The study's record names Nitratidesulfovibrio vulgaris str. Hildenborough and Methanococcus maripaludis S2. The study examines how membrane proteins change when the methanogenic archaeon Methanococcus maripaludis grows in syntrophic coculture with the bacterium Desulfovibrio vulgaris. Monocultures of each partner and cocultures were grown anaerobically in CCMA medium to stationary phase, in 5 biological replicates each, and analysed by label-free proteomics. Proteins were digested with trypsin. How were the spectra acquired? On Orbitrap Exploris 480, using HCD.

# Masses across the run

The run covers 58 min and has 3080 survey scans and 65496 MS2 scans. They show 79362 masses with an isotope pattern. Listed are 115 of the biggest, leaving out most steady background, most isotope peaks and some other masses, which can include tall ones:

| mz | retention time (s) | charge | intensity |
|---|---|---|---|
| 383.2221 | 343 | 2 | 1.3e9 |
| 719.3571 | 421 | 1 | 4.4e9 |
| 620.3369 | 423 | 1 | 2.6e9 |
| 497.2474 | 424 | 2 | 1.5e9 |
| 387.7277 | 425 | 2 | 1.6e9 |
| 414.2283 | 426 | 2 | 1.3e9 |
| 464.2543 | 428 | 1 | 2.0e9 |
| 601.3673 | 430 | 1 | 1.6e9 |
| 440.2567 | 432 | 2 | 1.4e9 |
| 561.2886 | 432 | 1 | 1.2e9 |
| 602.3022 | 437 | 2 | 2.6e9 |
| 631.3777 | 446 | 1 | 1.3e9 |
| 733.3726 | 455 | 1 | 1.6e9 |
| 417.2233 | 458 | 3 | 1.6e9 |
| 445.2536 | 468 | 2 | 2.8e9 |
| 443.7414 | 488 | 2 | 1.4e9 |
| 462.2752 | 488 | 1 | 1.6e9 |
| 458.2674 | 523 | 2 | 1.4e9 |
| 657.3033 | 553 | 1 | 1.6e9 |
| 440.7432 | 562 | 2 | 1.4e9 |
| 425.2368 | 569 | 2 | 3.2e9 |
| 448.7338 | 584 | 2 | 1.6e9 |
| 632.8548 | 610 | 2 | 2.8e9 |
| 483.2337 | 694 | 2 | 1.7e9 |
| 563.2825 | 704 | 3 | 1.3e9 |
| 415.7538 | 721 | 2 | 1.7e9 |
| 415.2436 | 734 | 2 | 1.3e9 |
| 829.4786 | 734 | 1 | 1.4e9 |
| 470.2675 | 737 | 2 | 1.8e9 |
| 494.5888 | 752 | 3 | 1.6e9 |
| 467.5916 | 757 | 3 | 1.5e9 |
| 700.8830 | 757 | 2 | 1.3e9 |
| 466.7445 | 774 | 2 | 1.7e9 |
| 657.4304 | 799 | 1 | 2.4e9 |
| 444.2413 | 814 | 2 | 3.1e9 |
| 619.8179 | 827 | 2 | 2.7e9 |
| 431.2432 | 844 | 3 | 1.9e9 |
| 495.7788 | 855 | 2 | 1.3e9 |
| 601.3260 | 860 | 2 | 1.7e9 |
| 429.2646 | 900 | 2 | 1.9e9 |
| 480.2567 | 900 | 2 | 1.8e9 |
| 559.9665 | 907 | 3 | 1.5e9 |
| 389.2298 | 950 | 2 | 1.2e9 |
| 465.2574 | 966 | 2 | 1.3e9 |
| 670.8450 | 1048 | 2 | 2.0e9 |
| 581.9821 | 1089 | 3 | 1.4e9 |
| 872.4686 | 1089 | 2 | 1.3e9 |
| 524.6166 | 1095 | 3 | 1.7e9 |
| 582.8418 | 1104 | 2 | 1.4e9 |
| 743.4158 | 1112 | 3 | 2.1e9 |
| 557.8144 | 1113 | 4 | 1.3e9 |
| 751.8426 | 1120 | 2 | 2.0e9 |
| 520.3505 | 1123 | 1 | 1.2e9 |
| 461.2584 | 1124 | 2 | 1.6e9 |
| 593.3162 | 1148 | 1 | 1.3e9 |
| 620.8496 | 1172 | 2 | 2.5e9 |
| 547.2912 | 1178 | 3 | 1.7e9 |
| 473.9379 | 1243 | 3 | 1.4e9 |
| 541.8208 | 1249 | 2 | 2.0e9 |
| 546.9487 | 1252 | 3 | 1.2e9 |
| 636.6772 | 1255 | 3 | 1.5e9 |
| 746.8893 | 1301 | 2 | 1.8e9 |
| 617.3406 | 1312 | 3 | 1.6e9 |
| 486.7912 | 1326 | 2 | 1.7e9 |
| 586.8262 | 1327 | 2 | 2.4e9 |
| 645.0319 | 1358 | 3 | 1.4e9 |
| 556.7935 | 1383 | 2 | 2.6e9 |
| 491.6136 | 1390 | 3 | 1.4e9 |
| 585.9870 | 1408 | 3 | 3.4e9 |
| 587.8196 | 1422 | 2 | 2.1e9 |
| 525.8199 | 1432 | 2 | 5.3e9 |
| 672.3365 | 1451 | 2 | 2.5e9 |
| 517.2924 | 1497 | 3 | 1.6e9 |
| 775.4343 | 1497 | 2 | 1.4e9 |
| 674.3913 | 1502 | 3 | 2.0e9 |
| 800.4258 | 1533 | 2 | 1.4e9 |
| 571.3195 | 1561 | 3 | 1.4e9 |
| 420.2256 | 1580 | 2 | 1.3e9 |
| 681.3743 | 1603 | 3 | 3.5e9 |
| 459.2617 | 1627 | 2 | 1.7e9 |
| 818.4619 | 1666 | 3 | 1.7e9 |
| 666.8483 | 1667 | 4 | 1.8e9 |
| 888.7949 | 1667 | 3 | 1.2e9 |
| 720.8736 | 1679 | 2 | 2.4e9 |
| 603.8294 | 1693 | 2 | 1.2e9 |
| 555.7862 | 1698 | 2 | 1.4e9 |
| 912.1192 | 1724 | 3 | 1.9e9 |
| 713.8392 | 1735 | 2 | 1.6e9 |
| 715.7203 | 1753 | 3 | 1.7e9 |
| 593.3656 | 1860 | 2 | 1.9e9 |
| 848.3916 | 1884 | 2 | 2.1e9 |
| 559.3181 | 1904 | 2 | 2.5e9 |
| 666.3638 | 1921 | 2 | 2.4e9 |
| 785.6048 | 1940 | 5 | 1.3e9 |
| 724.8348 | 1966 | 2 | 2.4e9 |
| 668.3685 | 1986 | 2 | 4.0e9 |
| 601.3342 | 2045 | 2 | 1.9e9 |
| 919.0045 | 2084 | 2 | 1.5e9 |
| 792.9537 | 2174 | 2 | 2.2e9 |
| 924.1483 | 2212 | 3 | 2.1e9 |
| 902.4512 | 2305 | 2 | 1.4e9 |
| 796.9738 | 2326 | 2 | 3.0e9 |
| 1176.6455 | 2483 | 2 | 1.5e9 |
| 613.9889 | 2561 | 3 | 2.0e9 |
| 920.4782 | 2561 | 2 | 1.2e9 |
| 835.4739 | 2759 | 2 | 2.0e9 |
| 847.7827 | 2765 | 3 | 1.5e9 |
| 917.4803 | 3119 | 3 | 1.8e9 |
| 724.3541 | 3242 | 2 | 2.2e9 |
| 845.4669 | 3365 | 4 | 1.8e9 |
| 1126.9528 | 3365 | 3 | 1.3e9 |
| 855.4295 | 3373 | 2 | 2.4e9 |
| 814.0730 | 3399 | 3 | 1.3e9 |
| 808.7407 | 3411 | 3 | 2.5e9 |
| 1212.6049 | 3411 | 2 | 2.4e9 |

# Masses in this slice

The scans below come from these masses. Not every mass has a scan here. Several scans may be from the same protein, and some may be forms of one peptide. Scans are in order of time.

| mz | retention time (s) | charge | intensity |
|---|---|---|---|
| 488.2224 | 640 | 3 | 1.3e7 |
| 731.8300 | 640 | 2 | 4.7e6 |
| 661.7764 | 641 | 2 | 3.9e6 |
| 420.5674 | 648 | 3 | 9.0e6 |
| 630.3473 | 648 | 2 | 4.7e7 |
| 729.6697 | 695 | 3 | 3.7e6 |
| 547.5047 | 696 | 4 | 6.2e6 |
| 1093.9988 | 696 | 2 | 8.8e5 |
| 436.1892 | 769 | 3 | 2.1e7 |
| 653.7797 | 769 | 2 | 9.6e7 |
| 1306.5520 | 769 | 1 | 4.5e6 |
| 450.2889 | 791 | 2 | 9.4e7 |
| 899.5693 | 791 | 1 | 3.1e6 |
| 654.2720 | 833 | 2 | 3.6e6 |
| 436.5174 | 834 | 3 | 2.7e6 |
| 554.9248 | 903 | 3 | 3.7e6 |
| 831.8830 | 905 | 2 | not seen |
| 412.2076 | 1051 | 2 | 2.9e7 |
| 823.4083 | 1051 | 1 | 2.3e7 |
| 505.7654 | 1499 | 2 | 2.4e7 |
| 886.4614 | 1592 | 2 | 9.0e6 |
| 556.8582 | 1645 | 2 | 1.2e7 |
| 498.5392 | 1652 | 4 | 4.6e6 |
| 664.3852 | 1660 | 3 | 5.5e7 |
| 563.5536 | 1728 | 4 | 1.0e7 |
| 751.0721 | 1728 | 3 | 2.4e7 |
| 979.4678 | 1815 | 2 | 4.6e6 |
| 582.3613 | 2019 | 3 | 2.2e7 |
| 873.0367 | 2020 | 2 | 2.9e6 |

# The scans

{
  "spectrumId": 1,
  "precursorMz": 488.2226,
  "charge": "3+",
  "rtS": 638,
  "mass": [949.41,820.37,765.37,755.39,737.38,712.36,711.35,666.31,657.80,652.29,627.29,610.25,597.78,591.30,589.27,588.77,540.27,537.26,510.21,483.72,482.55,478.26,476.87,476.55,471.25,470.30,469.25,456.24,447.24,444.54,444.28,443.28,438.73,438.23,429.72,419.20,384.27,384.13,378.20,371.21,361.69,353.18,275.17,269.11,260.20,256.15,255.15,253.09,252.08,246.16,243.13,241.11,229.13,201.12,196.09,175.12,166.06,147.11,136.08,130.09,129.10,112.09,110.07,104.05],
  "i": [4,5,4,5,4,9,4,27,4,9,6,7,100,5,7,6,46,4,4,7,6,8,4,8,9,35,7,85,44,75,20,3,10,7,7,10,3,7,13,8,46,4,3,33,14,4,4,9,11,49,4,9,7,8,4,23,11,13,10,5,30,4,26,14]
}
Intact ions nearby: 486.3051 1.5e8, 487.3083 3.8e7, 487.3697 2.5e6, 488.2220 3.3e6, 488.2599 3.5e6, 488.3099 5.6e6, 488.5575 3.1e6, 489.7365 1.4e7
Peak assignments:
175.12 → y1
361.69 → y6++
419.20 → y7++
483.72 → y8++
540.27 → y9++
597.78 → y10++
666.31 → y11++
444.54 → y11+++
269.11 → b2
384.13 → b3
371.21 → y3-NH3
591.30 → y5-NH3
353.18 → y6-NH3++
820.37 → y7-NH3
949.41 → y8-NH3
588.77 → y10-H2O++
589.27 → y10-NH3++
657.80 → y11-NH3++
241.11 → a2
482.55 → parent-NH3+++
243.13 → int LE
253.09 → int HD
104.05 → imm(M)
110.07 → imm(H)
112.09 → imm(R-NH3)
136.08 → imm(Y)
Top hit: MHDLEDNGYGRR
Probability correct: 99%

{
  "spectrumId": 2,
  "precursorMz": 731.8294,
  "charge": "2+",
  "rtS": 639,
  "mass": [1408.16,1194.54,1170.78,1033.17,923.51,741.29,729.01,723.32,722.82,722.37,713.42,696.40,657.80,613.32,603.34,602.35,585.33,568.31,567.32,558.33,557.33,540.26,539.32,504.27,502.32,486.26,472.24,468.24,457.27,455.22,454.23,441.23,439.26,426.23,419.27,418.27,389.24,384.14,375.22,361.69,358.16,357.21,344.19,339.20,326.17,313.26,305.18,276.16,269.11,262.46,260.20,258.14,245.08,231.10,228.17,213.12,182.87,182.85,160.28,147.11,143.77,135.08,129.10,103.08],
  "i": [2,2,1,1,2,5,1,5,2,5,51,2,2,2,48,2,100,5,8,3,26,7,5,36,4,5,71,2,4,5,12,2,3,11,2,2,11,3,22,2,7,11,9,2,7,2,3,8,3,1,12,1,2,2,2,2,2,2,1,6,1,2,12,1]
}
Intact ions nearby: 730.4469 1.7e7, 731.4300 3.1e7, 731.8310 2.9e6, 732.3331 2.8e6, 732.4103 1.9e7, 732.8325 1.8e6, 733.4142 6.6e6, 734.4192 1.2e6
Same neutral mass as scan 1, at another charge and at about the same time. Recurring here: that scan's b2, b3, y6++ and y9++.
Peak assignments:
722.37 → y6
361.69 → y6++
540.26 → y9++
1194.54 → y10
269.11 → b2
384.14 → b3
741.29 → b6
657.80 → y11-NH3++
722.82 → parent-H2O++
723.32 → parent-NH3++
Top hit: MHDLEDNGYGRR
Probability correct: 80%

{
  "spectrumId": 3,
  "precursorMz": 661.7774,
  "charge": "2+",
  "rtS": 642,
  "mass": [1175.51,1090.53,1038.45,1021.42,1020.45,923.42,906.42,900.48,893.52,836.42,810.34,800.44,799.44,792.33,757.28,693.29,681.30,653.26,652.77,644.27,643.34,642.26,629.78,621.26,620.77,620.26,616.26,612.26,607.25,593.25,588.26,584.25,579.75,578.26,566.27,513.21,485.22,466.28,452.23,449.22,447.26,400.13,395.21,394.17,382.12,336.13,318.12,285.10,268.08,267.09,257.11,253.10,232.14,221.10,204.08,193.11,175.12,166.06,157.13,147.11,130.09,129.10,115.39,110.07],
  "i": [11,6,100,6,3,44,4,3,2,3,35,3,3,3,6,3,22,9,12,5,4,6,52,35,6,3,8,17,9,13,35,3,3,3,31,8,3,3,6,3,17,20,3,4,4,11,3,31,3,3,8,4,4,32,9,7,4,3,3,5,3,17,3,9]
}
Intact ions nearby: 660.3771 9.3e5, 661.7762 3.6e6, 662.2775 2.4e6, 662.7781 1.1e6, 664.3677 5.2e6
Peak assignments:
175.12 → y1
232.14 → y2
395.21 → y3
452.23 → y4
566.27 → y5
681.30 → y6
810.34 → y7
923.42 → y8
1038.45 → y9
1175.51 → y10
588.26 → y10++
285.10 → b2
400.13 → b3
513.21 → b4
642.26 → b5
757.28 → b6
792.33 → y7-H2O
1021.42 → y9-NH3
221.10 → b2-CH4SO
267.09 → b2-H2O
336.13 → b3-CH4SO
382.12 → b3-H2O
449.22 → b4-CH4SO
578.26 → b5-CH4SO
257.11 → a2
485.22 → a4
629.78 → parent-CH4SO++
652.77 → parent-H2O++
653.26 → parent-NH3++
253.10 → int HD
110.07 → imm(H)
Top hit: M[Oxidation]HDLEDNGYGR
Probability correct: 99%

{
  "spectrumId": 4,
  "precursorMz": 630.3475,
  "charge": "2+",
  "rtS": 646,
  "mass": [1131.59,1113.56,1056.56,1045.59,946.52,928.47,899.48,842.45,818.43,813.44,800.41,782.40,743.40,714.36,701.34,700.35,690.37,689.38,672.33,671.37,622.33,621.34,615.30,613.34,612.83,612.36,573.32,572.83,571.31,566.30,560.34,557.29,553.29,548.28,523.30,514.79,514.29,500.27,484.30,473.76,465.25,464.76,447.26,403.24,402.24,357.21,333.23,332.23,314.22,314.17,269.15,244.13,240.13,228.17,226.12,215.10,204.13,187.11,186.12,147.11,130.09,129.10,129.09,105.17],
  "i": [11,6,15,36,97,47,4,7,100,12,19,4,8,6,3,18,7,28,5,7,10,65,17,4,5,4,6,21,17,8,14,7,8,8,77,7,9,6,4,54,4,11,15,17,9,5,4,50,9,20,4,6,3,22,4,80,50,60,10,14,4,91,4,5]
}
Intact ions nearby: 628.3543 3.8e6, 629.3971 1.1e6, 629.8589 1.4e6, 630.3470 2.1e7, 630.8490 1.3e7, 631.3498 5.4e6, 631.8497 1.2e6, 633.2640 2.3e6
Peak assignments:
147.11 → y1
204.13 → y2
332.23 → y3
447.26 → y4
560.34 → y5
689.38 → y6
818.43 → y7
946.52 → y8
473.76 → y8++
1045.59 → y9
523.30 → y9++
572.83 → y10++
215.10 → b2
314.17 → b3
571.31 → b5
700.35 → b6
813.44 → b7
928.47 → b8
1056.56 → b9
557.29 → b10++
129.10 → y1-H2O
130.09 → y1-NH3
186.12 → y2-H2O
314.22 → y3-H2O
800.41 → y7-H2O
464.76 → y8-H2O++
465.25 → y8-NH3++
514.29 → y9-H2O++
514.79 → y9-NH3++
553.29 → b5-H2O
548.28 → b10-H2O++
187.11 → a2
621.34 → parent-H2O++
228.17 → int VK
244.13 → int DK
357.21 → int VKE
Top hit: DVVKEEIDKGK
Probability correct: 99%

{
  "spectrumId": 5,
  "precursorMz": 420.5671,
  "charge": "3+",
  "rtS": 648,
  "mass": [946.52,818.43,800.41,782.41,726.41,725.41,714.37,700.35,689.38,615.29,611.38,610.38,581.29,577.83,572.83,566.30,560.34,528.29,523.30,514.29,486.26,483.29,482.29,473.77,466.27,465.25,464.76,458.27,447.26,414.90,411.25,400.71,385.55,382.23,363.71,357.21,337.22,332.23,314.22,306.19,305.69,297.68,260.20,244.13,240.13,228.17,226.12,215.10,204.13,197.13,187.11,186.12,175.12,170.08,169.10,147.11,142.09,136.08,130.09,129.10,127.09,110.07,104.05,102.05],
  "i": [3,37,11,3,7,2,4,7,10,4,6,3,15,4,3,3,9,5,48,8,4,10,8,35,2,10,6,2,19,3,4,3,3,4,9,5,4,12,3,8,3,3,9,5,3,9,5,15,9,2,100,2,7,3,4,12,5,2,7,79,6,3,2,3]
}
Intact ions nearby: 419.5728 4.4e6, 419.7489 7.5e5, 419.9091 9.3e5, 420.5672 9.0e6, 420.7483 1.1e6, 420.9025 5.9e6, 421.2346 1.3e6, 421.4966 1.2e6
The same neutral mass as scan 4, in a different charge state and at about the same time. Shared peaks include that scan's y4, y5, y6, y7, y8, y8++, y9++ and y10++.
Peak assignments:
147.11 → y1
204.13 → y2
332.23 → y3
447.26 → y4
560.34 → y5
689.38 → y6
818.43 → y7
946.52 → y8
473.77 → y8++
523.30 → y9++
572.83 → y10++
382.23 → y10+++
215.10 → b2
700.35 → b6
129.10 → y1-H2O
130.09 → y1-NH3
186.12 → y2-H2O
314.22 → y3-H2O
800.41 → y7-H2O
400.71 → y7-H2O++
464.76 → y8-H2O++
465.25 → y8-NH3++
514.29 → y9-H2O++
187.11 → a2
228.17 → int VK
244.13 → int DK
357.21 → int VKE
486.26 → int VKEE
102.05 → imm(E)
Top hit: DVVKEEIDKGK
Probability correct: 99%

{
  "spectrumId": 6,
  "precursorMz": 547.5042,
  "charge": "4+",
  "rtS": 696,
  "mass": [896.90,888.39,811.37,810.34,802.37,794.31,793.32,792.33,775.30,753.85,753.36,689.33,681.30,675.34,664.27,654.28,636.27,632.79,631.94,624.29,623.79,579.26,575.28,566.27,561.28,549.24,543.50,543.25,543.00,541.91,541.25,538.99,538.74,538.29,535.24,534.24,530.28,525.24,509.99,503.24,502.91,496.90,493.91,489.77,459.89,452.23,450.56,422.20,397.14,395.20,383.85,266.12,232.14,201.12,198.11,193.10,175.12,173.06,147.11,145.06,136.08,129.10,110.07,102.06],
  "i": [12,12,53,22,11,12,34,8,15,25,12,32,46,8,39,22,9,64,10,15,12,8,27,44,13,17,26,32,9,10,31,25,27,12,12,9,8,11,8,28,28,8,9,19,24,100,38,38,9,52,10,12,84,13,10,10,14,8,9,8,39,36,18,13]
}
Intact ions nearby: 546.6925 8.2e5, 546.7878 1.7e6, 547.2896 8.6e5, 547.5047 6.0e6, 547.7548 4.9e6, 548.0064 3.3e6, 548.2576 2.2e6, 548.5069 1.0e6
Relative to scan 3, this peptide measures about 864.45 Da heavier. Recurring here: that scan's y1, y2, y3, y4, y5, y6 and y7.
Peak assignments:
175.12 → y1
232.14 → y2
395.20 → y3
198.11 → y3++
452.23 → y4
566.27 → y5
681.30 → y6
810.34 → y7
173.06 → b2
397.14 → b4
525.24 → b5
654.28 → b6
753.36 → b7
575.28 → b10++
383.85 → b10+++
632.79 → b11++
422.20 → b11+++
689.33 → b12++
459.89 → b12+++
753.85 → b13++
502.91 → b13+++
811.37 → b14++
541.25 → b14+++
579.26 → b15+++
896.90 → b16++
549.24 → y5-NH3
664.27 → y6-NH3
792.33 → y7-H2O
793.32 → y7-NH3
636.27 → b6-H2O
623.79 → b11-H2O++
802.37 → b14-H2O++
888.39 → b16-NH3++
145.06 → a2
543.00 → parent-H2O++++
543.25 → parent-NH3++++
102.06 → imm(E)
110.07 → imm(H)
136.08 → imm(Y)
503.24 → b13+++ iso1
543.50 → parent-NH3++++ iso1
624.29 → b11-H2O++ iso1
Top hit: DGSHKEVKMHDLEDNGYGR
Probability correct: 99%

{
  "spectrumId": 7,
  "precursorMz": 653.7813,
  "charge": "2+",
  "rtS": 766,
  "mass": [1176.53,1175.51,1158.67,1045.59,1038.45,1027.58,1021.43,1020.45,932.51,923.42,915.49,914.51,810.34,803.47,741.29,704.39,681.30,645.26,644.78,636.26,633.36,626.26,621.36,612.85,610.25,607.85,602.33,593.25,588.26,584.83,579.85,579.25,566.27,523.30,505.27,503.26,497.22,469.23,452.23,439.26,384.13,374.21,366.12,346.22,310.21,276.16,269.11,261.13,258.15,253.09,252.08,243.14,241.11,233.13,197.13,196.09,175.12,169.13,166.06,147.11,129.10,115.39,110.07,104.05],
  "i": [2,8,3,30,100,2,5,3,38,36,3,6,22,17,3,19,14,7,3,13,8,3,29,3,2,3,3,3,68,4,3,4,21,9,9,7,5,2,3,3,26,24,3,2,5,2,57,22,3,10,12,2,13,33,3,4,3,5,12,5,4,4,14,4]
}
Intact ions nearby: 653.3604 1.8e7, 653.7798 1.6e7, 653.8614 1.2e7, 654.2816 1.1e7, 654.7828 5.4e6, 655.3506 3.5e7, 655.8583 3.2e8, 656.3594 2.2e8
Against scan 3, the neutral mass is about 15.99 Da lighter. Shared peaks include scan 3's y4, y5, y6, y7, y8, y9, y10 and y10++. Shifted by that mass: that scan's b2 to 269.11, b3 to 384.13, b4 to 497.22, b5 to 626.26, b6 to 741.29.
Peak assignments:
175.12 → y1
452.23 → y4
566.27 → y5
681.30 → y6
810.34 → y7
923.42 → y8
1038.45 → y9
1175.51 → y10
588.26 → y10++
269.11 → b2
384.13 → b3
497.22 → b4
626.26 → b5
741.29 → b6
1020.45 → y9-H2O
1021.43 → y9-NH3
579.25 → y10-H2O++
366.12 → b3-H2O
241.11 → a2
469.23 → a4
644.78 → parent-H2O++
243.14 → int LE
253.09 → int HD
104.05 → imm(M)
110.07 → imm(H)
Top hit: MHDLEDNGYGR
Probability correct: 99%
Probably mixed in: M[Oxidation]LIEVAKTQEK/2 at m/z 653.36, with y1 147.11, b2 261.13, y2 276.16, b3 374.21, b4 503.26, y4 505.27, b5 602.33, y5 633.36, y6 704.39, y7 803.47, y8 932.51, y9 1045.59, y10 1158.67

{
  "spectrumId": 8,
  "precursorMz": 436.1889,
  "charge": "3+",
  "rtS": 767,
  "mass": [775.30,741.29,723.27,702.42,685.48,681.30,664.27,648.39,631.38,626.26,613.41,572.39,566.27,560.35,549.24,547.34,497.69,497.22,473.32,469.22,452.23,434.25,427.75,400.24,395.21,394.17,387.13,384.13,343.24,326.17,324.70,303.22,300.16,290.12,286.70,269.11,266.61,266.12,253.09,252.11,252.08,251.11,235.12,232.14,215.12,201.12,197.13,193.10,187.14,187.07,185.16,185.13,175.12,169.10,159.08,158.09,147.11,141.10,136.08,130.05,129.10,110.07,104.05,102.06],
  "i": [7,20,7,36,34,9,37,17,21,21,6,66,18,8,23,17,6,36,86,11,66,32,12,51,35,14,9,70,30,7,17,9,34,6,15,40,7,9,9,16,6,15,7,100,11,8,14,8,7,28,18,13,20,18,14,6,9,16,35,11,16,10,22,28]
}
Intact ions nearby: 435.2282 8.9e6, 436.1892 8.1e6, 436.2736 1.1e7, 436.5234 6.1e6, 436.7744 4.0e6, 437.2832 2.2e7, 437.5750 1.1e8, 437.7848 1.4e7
Same neutral mass as scan 7, at another charge and at about the same time. Shared peaks include that scan's b3, b4, b5, b6, y1, y4, y5 and y6.
Peak assignments:
175.12 → y1
232.14 → y2
395.21 → y3
452.23 → y4
566.27 → y5
681.30 → y6
269.11 → b2
384.13 → b3
497.22 → b4
626.26 → b5
741.29 → b6
158.09 → y1-NH3
215.12 → y2-NH3
549.24 → y5-NH3
664.27 → y6-NH3
723.27 → b6-H2O
469.22 → a4
253.09 → int HD
102.06 → imm(E)
104.05 → imm(M)
110.07 → imm(H)
136.08 → imm(Y)
Top hit: MHDLEDNGYGR
Probability correct: 99%

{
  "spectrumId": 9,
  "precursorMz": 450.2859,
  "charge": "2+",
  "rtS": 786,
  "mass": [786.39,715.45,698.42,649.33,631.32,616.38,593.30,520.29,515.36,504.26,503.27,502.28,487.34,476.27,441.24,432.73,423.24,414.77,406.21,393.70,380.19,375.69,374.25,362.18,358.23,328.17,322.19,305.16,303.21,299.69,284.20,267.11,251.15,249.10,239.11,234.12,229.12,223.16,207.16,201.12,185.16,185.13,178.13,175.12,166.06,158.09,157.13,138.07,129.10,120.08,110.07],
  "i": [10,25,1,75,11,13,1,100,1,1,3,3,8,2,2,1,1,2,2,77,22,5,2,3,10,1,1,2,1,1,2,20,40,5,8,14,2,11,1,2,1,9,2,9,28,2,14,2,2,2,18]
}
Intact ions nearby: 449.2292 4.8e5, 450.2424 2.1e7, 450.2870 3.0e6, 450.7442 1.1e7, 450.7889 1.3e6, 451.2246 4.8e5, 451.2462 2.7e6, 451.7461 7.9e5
Peak assignments:
175.12 → y1
303.21 → y2
374.25 → y3
487.34 → y4
616.38 → y5
715.45 → y6
358.23 → y6++
414.77 → y7++
185.13 → b2
284.20 → b3
158.09 → y1-NH3
299.69 → y5-H2O++
698.42 → y6-NH3
157.13 → a2
Top hit: AIVELAKR
Probability correct: 90%

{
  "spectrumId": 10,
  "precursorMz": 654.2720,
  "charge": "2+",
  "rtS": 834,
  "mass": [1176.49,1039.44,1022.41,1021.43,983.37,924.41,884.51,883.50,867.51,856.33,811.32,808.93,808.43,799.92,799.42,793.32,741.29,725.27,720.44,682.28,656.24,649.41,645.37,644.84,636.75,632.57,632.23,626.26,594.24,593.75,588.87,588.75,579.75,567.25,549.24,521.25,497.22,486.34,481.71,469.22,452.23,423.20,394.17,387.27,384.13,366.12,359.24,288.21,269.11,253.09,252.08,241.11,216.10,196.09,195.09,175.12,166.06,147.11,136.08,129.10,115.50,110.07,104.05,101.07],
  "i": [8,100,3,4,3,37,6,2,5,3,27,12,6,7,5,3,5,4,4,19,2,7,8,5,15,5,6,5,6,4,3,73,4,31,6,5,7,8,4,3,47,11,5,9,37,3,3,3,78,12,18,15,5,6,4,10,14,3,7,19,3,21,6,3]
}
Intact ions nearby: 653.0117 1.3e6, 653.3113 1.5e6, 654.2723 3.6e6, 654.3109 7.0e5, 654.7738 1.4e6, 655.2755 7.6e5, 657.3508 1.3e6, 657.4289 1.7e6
Against scan 7, the neutral mass is about 0.98 Da heavier. Recurring here: that scan's b2, b3, b4, b5, b6, y1 and y4. Moved by the same mass: that scan's y5 to 567.25, y6 to 682.28, y7 to 811.32, y8 to 924.41, y9 to 1039.44.
Peak assignments:
175.12 → y1
452.23 → y4
567.25 → y5
682.28 → y6
811.32 → y7
924.41 → y8
1039.44 → y9
1176.49 → y10
588.75 → y10++
269.11 → b2
384.13 → b3
497.22 → b4
626.26 → b5
741.29 → b6
1021.43 → y9-H2O
1022.41 → y9-NH3
579.75 → y10-H2O++
366.12 → b3-H2O
241.11 → a2
469.22 → a4
253.09 → int HD
104.05 → imm(M)
110.07 → imm(H)
136.08 → imm(Y)
Top hit: MHDLEDN[Deamidated]GYGR
Probability correct: 99%

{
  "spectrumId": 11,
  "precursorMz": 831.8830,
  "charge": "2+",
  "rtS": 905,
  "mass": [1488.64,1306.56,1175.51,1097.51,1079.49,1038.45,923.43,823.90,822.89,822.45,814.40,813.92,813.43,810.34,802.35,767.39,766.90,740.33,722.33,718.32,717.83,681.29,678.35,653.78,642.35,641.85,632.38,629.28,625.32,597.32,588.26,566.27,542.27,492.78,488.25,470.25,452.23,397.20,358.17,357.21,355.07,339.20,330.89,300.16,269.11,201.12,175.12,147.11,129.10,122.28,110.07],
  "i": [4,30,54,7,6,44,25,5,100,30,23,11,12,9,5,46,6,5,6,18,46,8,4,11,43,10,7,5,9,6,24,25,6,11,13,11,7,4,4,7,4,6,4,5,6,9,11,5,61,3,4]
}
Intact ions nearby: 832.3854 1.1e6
Relative to scan 7, the neutral mass is about 356.20 Da heavier. Recurring here: that scan's y4, y5, y6, y7, y8, y9, y10 and y10++. Shifted by that mass: scan 7's b2 to 625.32 (b5 here), b3 to 740.33 (b6 here), b6 to 1097.51 (b9 here).
Peak assignments:
175.12 → y1
452.23 → y4
566.27 → y5
681.29 → y6
810.34 → y7
923.43 → y8
1038.45 → y9
1175.51 → y10
588.26 → y10++
1306.56 → y11
653.78 → y11++
717.83 → y12++
357.21 → b3
488.25 → b4
625.32 → b5
740.33 → b6
1097.51 → b9
1488.64 → b13
339.20 → b3-H2O
470.25 → b4-H2O
722.33 → b6-H2O
1079.49 → b9-H2O
201.12 → a2
597.32 → a5
822.89 → parent-H2O++
269.11 → int MH
110.07 → imm(H)
Top hit: EVKMHDLEDNGYGR
Probability correct: 99%

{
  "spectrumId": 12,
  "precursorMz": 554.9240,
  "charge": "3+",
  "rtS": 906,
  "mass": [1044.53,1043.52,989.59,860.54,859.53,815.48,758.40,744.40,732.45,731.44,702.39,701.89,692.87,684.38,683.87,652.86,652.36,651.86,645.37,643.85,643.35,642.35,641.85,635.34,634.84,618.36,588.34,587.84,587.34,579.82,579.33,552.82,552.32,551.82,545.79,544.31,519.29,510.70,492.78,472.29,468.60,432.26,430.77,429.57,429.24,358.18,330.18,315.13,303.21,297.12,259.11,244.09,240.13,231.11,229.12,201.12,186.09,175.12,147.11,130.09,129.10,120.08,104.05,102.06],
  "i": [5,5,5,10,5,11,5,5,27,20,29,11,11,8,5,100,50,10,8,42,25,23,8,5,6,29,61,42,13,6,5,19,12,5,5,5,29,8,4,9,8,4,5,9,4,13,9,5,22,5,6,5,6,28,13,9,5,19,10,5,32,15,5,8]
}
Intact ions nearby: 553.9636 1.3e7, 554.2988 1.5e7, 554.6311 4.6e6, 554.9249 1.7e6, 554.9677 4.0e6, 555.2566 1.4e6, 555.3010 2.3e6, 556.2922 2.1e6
Peak assignments:
175.12 → y1
229.12 → b2
102.06 → a1
201.12 → a2
104.05 → imm(M)
Top hit: EVKMHDLEDNGYGR
Probability correct: 60%

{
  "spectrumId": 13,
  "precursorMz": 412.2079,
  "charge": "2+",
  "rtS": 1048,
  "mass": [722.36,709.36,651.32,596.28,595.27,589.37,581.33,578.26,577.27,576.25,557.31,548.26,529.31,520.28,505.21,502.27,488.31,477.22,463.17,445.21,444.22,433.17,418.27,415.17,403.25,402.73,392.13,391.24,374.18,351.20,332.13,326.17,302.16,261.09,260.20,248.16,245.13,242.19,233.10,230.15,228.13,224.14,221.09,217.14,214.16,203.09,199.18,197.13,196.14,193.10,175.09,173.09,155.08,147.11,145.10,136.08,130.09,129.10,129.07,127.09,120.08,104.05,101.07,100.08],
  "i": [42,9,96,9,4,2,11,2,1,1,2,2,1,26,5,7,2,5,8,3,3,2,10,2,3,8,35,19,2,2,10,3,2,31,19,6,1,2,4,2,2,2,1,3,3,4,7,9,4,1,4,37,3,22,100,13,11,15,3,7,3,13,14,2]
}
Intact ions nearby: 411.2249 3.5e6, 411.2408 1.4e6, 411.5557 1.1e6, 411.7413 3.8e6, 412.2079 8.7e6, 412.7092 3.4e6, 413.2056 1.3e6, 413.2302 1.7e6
Peak assignments:
147.11 → y1
260.20 → y2
391.24 → y3
520.28 → y4
651.32 → y5
326.17 → y5++
722.36 → y6
173.09 → b2
433.17 → b4
129.10 → y1-H2O
130.09 → y1-NH3
242.19 → y2-H2O
502.27 → y4-H2O
155.08 → b2-H2O
415.17 → b4-H2O
145.10 → a2
175.09 → int AM-CO
203.09 → int AM
217.14 → int MI-CO
233.10 → int ME-CO
245.13 → int MI
261.09 → int ME
332.13 → int AME
374.18 → int EMI
392.13 → int MEM
463.17 → int AMEM
505.21 → int MEMI
104.05 → imm(M)
Top hit: TAMEMIK
Probability correct: 99%

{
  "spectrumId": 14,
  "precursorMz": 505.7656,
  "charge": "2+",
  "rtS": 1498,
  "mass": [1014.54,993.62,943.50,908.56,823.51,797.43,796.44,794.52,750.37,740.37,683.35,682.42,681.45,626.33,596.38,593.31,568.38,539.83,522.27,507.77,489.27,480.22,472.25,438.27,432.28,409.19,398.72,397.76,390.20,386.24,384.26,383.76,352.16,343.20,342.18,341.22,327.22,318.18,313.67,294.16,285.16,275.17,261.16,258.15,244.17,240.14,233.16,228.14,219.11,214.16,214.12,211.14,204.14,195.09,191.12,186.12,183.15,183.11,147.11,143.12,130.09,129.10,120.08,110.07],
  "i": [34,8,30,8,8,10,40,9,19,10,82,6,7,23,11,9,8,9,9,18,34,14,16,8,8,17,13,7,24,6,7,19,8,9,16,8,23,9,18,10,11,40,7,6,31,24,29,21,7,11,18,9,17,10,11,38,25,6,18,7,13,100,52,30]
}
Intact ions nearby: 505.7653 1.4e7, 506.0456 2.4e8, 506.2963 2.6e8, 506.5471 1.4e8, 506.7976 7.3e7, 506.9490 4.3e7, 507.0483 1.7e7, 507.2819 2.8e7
Peak assignments:
147.11 → y1
244.17 → y2
294.16 → y5++
750.37 → y6
261.16 → b2
129.10 → y1-H2O
130.09 → y1-NH3
233.16 → a2
120.08 → imm(F)
Top hit: LFYEVDPK
Probability correct: 90%

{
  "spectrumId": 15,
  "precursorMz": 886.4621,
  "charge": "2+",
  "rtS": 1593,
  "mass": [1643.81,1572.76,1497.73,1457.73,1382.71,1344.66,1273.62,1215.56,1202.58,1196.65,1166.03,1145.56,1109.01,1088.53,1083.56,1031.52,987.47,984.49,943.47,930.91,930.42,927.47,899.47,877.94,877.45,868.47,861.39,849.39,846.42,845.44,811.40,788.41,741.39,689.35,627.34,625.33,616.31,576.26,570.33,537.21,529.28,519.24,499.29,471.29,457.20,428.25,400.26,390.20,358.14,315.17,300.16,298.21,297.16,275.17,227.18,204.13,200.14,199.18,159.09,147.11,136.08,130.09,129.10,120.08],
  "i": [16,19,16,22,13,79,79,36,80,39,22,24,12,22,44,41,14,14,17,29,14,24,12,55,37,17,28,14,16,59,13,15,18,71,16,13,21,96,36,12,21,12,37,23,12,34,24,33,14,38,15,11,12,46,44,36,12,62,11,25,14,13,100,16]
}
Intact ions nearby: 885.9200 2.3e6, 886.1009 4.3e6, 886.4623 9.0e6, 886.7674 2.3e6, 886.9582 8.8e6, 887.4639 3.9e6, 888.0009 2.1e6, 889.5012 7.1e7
Peak assignments:
147.11 → y1
204.13 → y2
275.17 → y3
390.20 → y4
519.24 → y5
576.26 → y6
689.35 → y7
788.41 → y8
845.44 → y9
1031.52 → y10
1145.56 → y11
1202.58 → y12
1273.62 → y13
1344.66 → y14
1457.73 → y15
1572.76 → y16
1643.81 → y17
200.14 → b2
315.17 → b3
428.25 → b4
499.29 → b5
570.33 → b6
627.34 → b7
741.39 → b8
927.47 → b9
984.49 → b10
1083.56 → b11
1196.65 → b12
1382.71 → b14
1497.73 → b15
129.10 → y1-H2O
130.09 → y1-NH3
297.16 → b3-H2O
400.26 → a4
471.29 → a5
877.45 → parent-H2O++
877.94 → parent-NH3++
300.16 → int ADI
159.09 → imm(W)
Top hit: KADIAAGNWGVIGEDAGK
Probability correct: 90%

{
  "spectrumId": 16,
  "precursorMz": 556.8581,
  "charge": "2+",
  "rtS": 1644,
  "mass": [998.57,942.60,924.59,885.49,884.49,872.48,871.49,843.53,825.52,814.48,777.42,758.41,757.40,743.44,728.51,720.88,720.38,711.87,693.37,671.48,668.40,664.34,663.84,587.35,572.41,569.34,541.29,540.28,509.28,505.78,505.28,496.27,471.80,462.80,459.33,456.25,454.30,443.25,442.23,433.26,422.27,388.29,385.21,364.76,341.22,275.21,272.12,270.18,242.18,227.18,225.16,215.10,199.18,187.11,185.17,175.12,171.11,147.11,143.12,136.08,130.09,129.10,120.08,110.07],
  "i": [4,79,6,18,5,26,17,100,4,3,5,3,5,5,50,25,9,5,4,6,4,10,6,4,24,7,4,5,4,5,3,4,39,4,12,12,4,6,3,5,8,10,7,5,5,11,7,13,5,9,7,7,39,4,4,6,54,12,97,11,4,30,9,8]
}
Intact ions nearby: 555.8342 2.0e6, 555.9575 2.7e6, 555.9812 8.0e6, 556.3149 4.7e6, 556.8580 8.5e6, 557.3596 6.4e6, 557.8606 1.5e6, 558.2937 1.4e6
Peak assignments:
147.11 → y1
275.21 → y2
388.29 → y3
459.33 → y4
572.41 → y5
671.48 → y6
728.51 → y7
364.76 → y7++
843.53 → y8
422.27 → y8++
942.60 → y9
471.80 → y9++
171.11 → b2
270.18 → b3
385.21 → b4
442.23 → b5
541.29 → b6
129.10 → y1-H2O
130.09 → y1-NH3
825.52 → y8-H2O
924.59 → y9-H2O
462.80 → y9-H2O++
143.12 → a2
242.18 → a3
187.11 → int VD-CO
215.10 → int VD
272.12 → int VDG
341.22 → int GVLA
Top hit: GIVDGVLALKK
Probability correct: 99%

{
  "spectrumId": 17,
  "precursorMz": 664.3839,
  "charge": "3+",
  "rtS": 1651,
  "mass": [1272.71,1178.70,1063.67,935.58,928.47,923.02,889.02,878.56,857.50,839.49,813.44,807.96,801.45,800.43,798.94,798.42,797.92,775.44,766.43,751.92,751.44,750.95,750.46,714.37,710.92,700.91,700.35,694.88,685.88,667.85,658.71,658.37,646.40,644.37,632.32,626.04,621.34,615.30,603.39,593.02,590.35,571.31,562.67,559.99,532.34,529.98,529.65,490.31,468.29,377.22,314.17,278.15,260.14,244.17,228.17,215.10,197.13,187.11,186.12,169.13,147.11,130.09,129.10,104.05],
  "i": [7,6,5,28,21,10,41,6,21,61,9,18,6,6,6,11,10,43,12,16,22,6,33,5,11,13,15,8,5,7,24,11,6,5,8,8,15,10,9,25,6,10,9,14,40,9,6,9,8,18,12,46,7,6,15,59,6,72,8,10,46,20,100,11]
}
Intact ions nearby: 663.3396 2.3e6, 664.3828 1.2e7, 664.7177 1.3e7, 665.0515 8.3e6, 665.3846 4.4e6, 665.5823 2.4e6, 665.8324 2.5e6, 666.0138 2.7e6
Relative to scan 4, this peptide measures about 731.45 Da heavier. Recurring here: scan 4's b2, b3, b5, b6, b7, b8 and y1. Moved by the same mass, divided by the ion's charge: that scan's b10++ to 923.02 (b16++ here), y2 to 935.58 (y8 here), y3 to 1063.67 (y9 here), y4 to 1178.70 (y10 here), y8++ to 839.49 (y14++ here).
Peak assignments:
147.11 → y1
278.15 → y2
377.22 → y3
490.31 → y4
603.39 → y5
750.46 → y6
878.56 → y7
935.58 → y8
468.29 → y8++
1063.67 → y9
532.34 → y9++
1178.70 → y10
646.40 → y11++
710.92 → y12++
775.44 → y13++
839.49 → y14++
559.99 → y14+++
889.02 → y15++
593.02 → y15+++
626.04 → y16+++
215.10 → b2
314.17 → b3
571.31 → b5
700.35 → b6
813.44 → b7
928.47 → b8
621.34 → b11++
694.88 → b12++
807.96 → b14++
857.50 → b15++
923.02 → b16++
129.10 → y1-H2O
130.09 → y1-NH3
260.14 → y2-H2O
766.43 → y13-H2O++
187.11 → a2
658.37 → parent-H2O+++
658.71 → parent-NH3+++
186.12 → int KG
228.17 → int VK
104.05 → imm(M)
Top hit: DVVKEEIDKGKFIIVMK
Probability correct: 99%

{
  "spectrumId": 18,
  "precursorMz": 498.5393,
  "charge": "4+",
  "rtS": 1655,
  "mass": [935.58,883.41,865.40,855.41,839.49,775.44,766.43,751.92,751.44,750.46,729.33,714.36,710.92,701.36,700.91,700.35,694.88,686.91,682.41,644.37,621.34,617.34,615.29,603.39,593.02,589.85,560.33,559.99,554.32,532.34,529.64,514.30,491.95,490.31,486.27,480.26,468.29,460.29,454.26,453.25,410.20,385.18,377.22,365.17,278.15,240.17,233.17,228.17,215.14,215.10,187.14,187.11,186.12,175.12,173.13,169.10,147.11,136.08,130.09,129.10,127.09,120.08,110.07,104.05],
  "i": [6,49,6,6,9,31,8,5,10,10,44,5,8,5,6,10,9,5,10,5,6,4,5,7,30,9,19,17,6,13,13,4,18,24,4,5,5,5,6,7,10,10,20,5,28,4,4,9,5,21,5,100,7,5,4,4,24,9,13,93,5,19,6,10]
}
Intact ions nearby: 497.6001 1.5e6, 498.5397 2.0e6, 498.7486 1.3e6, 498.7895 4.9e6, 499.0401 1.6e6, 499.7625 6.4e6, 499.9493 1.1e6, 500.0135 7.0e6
Same neutral mass as scan 17, in a different charge state and at about the same time. Recurring here: scan 17's y8, y8++, y9++, y12++, y13++, y14++, y14+++ and y15+++.
Peak assignments:
147.11 → y1
278.15 → y2
377.22 → y3
490.31 → y4
603.39 → y5
750.46 → y6
935.58 → y8
468.29 → y8++
532.34 → y9++
589.85 → y10++
710.92 → y12++
775.44 → y13++
839.49 → y14++
559.99 → y14+++
593.02 → y15+++
215.10 → b2
700.35 → b6
621.34 → b11++
694.88 → b12++
129.10 → y1-H2O
130.09 → y1-NH3
766.43 → y13-H2O++
187.11 → a2
186.12 → int KG
228.17 → int VK
104.05 → imm(M)
120.08 → imm(F)
560.33 → y14+++ iso1
Top hit: DVVKEEIDKGKFIIVMK
Probability correct: 99%

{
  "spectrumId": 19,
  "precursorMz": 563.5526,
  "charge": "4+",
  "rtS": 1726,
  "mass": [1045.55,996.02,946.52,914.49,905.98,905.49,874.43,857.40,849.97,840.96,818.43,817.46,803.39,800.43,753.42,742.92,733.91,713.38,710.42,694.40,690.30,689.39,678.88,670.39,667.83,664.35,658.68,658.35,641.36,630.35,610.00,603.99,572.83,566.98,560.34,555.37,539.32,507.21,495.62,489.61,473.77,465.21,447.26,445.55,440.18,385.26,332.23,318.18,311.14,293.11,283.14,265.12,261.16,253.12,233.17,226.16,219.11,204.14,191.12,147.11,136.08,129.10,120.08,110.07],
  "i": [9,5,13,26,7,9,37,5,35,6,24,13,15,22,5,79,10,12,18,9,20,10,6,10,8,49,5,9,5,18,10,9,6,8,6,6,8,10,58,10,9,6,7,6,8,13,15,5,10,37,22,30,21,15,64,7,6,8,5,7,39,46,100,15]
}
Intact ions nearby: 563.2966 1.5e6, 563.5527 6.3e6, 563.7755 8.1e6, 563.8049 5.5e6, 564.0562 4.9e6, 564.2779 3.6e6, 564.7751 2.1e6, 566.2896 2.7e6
Against scan 4, the neutral mass is about 991.50 Da heavier. The peaks in common include that scan's y3, y4, y5, y6, y7, y8, y8++ and y10++.
Peak assignments:
147.11 → y1
204.14 → y2
332.23 → y3
447.26 → y4
560.34 → y5
689.39 → y6
818.43 → y7
946.52 → y8
473.77 → y8++
572.83 → y10++
630.35 → y11++
694.40 → y12++
742.92 → y13++
495.62 → y13+++
800.43 → y14++
849.97 → y15++
566.98 → y15+++
914.49 → y16++
610.00 → y16+++
996.02 → y17++
664.35 → y17+++
713.38 → y18+++
261.16 → b2
129.10 → y1-H2O
733.91 → y13-H2O++
840.96 → y15-H2O++
905.49 → y16-H2O++
905.98 → y16-NH3++
233.17 → a2
226.16 → int PK
265.12 → int YE-CO
283.14 → int FY-CO
293.11 → int YE
311.14 → int FY
440.18 → int FYE
507.21 → int YEVD
539.32 → int PKDVV
120.08 → imm(F)
136.08 → imm(Y)
Top hit: LFYEVDPKDVVKEEIDKGK
Probability correct: 99%

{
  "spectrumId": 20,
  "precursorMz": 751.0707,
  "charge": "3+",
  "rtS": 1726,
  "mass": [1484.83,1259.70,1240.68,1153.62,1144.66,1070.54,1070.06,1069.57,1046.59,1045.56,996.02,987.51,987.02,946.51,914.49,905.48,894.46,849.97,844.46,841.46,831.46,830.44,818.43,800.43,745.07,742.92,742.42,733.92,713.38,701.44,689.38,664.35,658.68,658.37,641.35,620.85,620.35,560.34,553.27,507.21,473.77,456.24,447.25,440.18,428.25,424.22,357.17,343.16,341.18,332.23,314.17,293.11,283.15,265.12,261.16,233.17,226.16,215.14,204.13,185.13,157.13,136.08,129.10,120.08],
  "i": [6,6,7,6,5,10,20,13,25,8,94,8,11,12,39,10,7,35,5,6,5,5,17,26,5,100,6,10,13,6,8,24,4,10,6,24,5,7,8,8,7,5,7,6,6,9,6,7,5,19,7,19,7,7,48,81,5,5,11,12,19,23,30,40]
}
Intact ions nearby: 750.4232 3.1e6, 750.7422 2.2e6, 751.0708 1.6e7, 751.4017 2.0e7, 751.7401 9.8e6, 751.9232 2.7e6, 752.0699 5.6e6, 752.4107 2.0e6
Same neutral mass as scan 19, at another charge and at about the same time. Shared peaks include that scan's y8++, y13++, y14++, y15++, y16++, y17++, y17+++ and y18+++.
Peak assignments:
204.13 → y2
332.23 → y3
447.25 → y4
560.34 → y5
689.38 → y6
818.43 → y7
946.51 → y8
473.77 → y8++
1144.66 → y10
1259.70 → y11
1484.83 → y13
742.92 → y13++
800.43 → y14++
849.97 → y15++
914.49 → y16++
996.02 → y17++
664.35 → y17+++
1069.57 → y18++
713.38 → y18+++
261.16 → b2
424.22 → b3
553.27 → b4
129.10 → y1-H2O
733.92 → y13-H2O++
841.46 → y15-NH3++
905.48 → y16-H2O++
987.02 → y17-H2O++
987.51 → y17-NH3++
894.46 → b15-NH3++
233.17 → a2
745.07 → parent-H2O+++
226.16 → int PK
265.12 → int YE-CO
293.11 → int YE
314.17 → int DVV
341.18 → int DPK
440.18 → int FYE
507.21 → int YEVD
120.08 → imm(F)
136.08 → imm(Y)
Top hit: LFYEVDPKDVVKEEIDKGK
Probability correct: 99%

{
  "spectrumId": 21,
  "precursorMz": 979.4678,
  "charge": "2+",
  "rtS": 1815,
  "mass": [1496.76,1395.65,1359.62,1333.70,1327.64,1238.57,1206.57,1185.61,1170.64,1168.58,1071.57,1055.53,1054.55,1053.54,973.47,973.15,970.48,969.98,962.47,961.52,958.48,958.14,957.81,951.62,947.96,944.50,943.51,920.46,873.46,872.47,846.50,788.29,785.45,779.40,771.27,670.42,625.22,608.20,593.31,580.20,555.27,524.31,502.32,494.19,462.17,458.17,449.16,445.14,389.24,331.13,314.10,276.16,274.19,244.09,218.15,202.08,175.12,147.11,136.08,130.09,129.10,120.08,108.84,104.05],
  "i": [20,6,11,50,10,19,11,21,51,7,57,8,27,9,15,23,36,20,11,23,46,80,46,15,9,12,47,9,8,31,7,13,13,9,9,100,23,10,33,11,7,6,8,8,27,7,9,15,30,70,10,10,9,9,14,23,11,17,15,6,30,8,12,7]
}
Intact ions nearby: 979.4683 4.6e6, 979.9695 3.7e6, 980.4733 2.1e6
Peak assignments:
147.11 → y1
276.16 → y2
389.24 → y3
502.32 → y4
670.42 → y6
785.45 → y7
872.47 → y8
943.51 → y9
1071.57 → y10
1170.64 → y11
1333.70 → y12
1496.76 → y13
202.08 → b2
331.13 → b3
462.17 → b4
625.22 → b5
788.29 → b6
129.10 → y1-H2O
130.09 → y1-NH3
1054.55 → y10-NH3
314.10 → b3-NH3
445.14 → b4-NH3
608.20 → b5-NH3
771.27 → b6-NH3
244.09 → int NE
458.17 → int MYY
524.31 → int PAILE
104.05 → imm(M)
136.08 → imm(Y)
Top hit: SNEMYYVQASDPAILEK
Probability correct: 99%

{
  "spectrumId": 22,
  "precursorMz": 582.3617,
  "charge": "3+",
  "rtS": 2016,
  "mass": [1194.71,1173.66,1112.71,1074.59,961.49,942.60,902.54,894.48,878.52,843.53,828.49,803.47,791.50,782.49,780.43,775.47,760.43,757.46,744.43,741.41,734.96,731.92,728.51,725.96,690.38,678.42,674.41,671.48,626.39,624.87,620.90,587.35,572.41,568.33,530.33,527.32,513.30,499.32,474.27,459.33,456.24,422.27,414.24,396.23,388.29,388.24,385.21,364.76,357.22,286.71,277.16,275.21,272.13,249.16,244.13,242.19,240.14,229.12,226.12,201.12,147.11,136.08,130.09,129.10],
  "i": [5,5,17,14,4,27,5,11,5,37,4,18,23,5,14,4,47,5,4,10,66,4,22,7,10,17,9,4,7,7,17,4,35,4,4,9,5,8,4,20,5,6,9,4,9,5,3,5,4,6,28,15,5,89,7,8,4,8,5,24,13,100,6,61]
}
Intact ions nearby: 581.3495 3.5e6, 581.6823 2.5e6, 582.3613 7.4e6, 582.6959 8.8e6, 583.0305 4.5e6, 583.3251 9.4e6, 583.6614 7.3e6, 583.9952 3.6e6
Relative to scan 16, this peptide measures about 632.36 Da heavier. The peaks in common include scan 16's y4, y5, y6, y7, y7++, y8, y8++ and y9. Shifted by that mass: scan 16's b2 to 803.47 (b7 here), b3 to 902.54 (b8 here), b5 to 1074.59 (b10 here), b6 to 1173.66 (b11 here).
Peak assignments:
147.11 → y1
275.21 → y2
388.29 → y3
459.33 → y4
572.41 → y5
286.71 → y5++
671.48 → y6
728.51 → y7
364.76 → y7++
843.53 → y8
422.27 → y8++
942.60 → y9
1112.71 → y11
620.90 → y12++
678.42 → y13++
734.96 → y14++
791.50 → y15++
277.16 → b2
690.38 → b6
803.47 → b7
902.54 → b8
1074.59 → b10
1173.66 → b11
129.10 → y1-H2O
130.09 → y1-NH3
725.96 → y14-H2O++
249.16 → a2
775.47 → a7
201.12 → int LD-CO
229.12 → int LD
242.19 → int LK
244.13 → int DK
272.13 → int VDG
357.22 → int LDK
385.21 → int GIVD
414.24 → int LDKG
136.08 → imm(Y)
Top hit: YLLDKGIVDGVLALKK
Probability correct: 99%

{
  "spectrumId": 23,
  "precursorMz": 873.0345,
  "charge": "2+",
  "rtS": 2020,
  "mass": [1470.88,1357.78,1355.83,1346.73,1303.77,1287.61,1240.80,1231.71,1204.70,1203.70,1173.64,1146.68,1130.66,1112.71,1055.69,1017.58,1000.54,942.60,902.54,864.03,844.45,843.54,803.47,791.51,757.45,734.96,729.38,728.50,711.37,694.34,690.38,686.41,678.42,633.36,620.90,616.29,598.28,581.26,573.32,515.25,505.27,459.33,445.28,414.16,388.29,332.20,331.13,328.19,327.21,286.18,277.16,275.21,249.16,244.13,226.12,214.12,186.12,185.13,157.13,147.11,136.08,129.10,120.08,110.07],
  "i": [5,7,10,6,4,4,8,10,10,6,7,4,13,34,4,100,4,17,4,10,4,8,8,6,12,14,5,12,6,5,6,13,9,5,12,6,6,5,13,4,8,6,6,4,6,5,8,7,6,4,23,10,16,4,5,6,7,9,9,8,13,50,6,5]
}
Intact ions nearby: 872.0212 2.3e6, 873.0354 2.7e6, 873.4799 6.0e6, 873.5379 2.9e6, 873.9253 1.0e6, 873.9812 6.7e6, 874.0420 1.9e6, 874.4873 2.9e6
Same neutral mass as scan 22, at another charge and at about the same time. Shared peaks include that scan's y7, y8, y9, y11, y12++, y13++, y14++ and y15++.
Peak assignments:
147.11 → y1
275.21 → y2
388.29 → y3
459.33 → y4
728.50 → y7
843.54 → y8
942.60 → y9
1055.69 → y10
1112.71 → y11
1240.80 → y12
620.90 → y12++
1355.83 → y13
678.42 → y13++
734.96 → y14++
791.51 → y15++
277.16 → b2
505.27 → b4
633.36 → b5
690.38 → b6
803.47 → b7
902.54 → b8
1017.58 → b9
1173.64 → b11
1357.78 → b13
1470.88 → b14
129.10 → y1-H2O
1000.54 → b9-NH3
249.16 → a2
864.03 → parent-H2O++
157.13 → int LA-CO
185.13 → int LA
186.12 → int KG
244.13 → int DK
328.19 → int IVD
136.08 → imm(Y)
Top hit: YLLDKGIVDGVLALKK
Probability correct: 99%

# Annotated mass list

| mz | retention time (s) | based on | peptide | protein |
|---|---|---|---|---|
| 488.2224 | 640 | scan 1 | MHDLEDNGYGRR | fdhB1 |
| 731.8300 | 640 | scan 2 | MHDLEDNGYGRR (uncertain) | fdhB1, if the peptide is right |
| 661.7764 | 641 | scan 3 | M[Oxidation]HDLEDNGYGR | fdhB1 |
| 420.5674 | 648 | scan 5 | DVVKEEIDKGK | fdhB1 |
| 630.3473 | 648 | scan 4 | DVVKEEIDKGK | fdhB1 |
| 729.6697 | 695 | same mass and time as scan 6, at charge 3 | DGSHKEVKMHDLEDNGYGR | fdhB1 |
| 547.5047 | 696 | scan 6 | DGSHKEVKMHDLEDNGYGR | fdhB1 |
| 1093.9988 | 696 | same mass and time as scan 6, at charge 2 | DGSHKEVKMHDLEDNGYGR | fdhB1 |
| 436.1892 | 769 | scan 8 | MHDLEDNGYGR | fdhB1 |
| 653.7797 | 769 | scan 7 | MHDLEDNGYGR | fdhB1 |
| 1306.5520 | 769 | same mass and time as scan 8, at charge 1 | MHDLEDNGYGR | fdhB1 |
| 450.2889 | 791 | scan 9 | AIVELAKR | fdhB1 |
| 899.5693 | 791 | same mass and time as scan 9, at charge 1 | AIVELAKR | fdhB1 |
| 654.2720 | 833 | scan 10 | MHDLEDN[Deamidated]GYGR | fdhB1 |
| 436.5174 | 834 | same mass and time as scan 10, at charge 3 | MHDLEDN[Deamidated]GYGR | fdhB1 |
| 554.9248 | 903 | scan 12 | EVKMHDLEDNGYGR (uncertain) | fdhB1, if the peptide is right |
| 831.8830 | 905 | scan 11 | EVKMHDLEDNGYGR | fdhB1 |
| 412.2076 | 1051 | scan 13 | TAMEMIK | fdhB1 |
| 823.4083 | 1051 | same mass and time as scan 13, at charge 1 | TAMEMIK | fdhB1 |
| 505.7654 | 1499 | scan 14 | LFYEVDPK | fdhB1 |
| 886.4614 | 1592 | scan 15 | KADIAAGNWGVIGEDAGK | fdhB1 |
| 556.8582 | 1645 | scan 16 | GIVDGVLALKK | fdhB1 |
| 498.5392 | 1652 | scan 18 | DVVKEEIDKGKFIIVMK | fdhB1 |
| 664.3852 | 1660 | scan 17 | DVVKEEIDKGKFIIVMK | fdhB1 |
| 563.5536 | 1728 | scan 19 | LFYEVDPKDVVKEEIDKGK | fdhB1 |
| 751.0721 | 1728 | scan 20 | LFYEVDPKDVVKEEIDKGK | fdhB1 |
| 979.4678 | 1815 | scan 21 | SNEMYYVQASDPAILEK | fdhB1 |
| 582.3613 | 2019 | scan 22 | YLLDKGIVDGVLALKK | fdhB1 |
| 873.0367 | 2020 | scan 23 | YLLDKGIVDGVLALKK | fdhB1 |

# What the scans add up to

- Scans 1, 3, 4, 5, 6, 7, 8, 9, 10, 11, 13, 14, 15, 16, 17, 18, 19, 20, 21, 22 and 23: 14 peptides of F420-dependent formate dehydrogenase 1 subunit beta (fdhB1, Q6LXQ2). These scans cover residues 2-18, 31-46, 102-109, 132-183 and 196-213 of its 387 residues. Scans 2 and 12 may belong here too.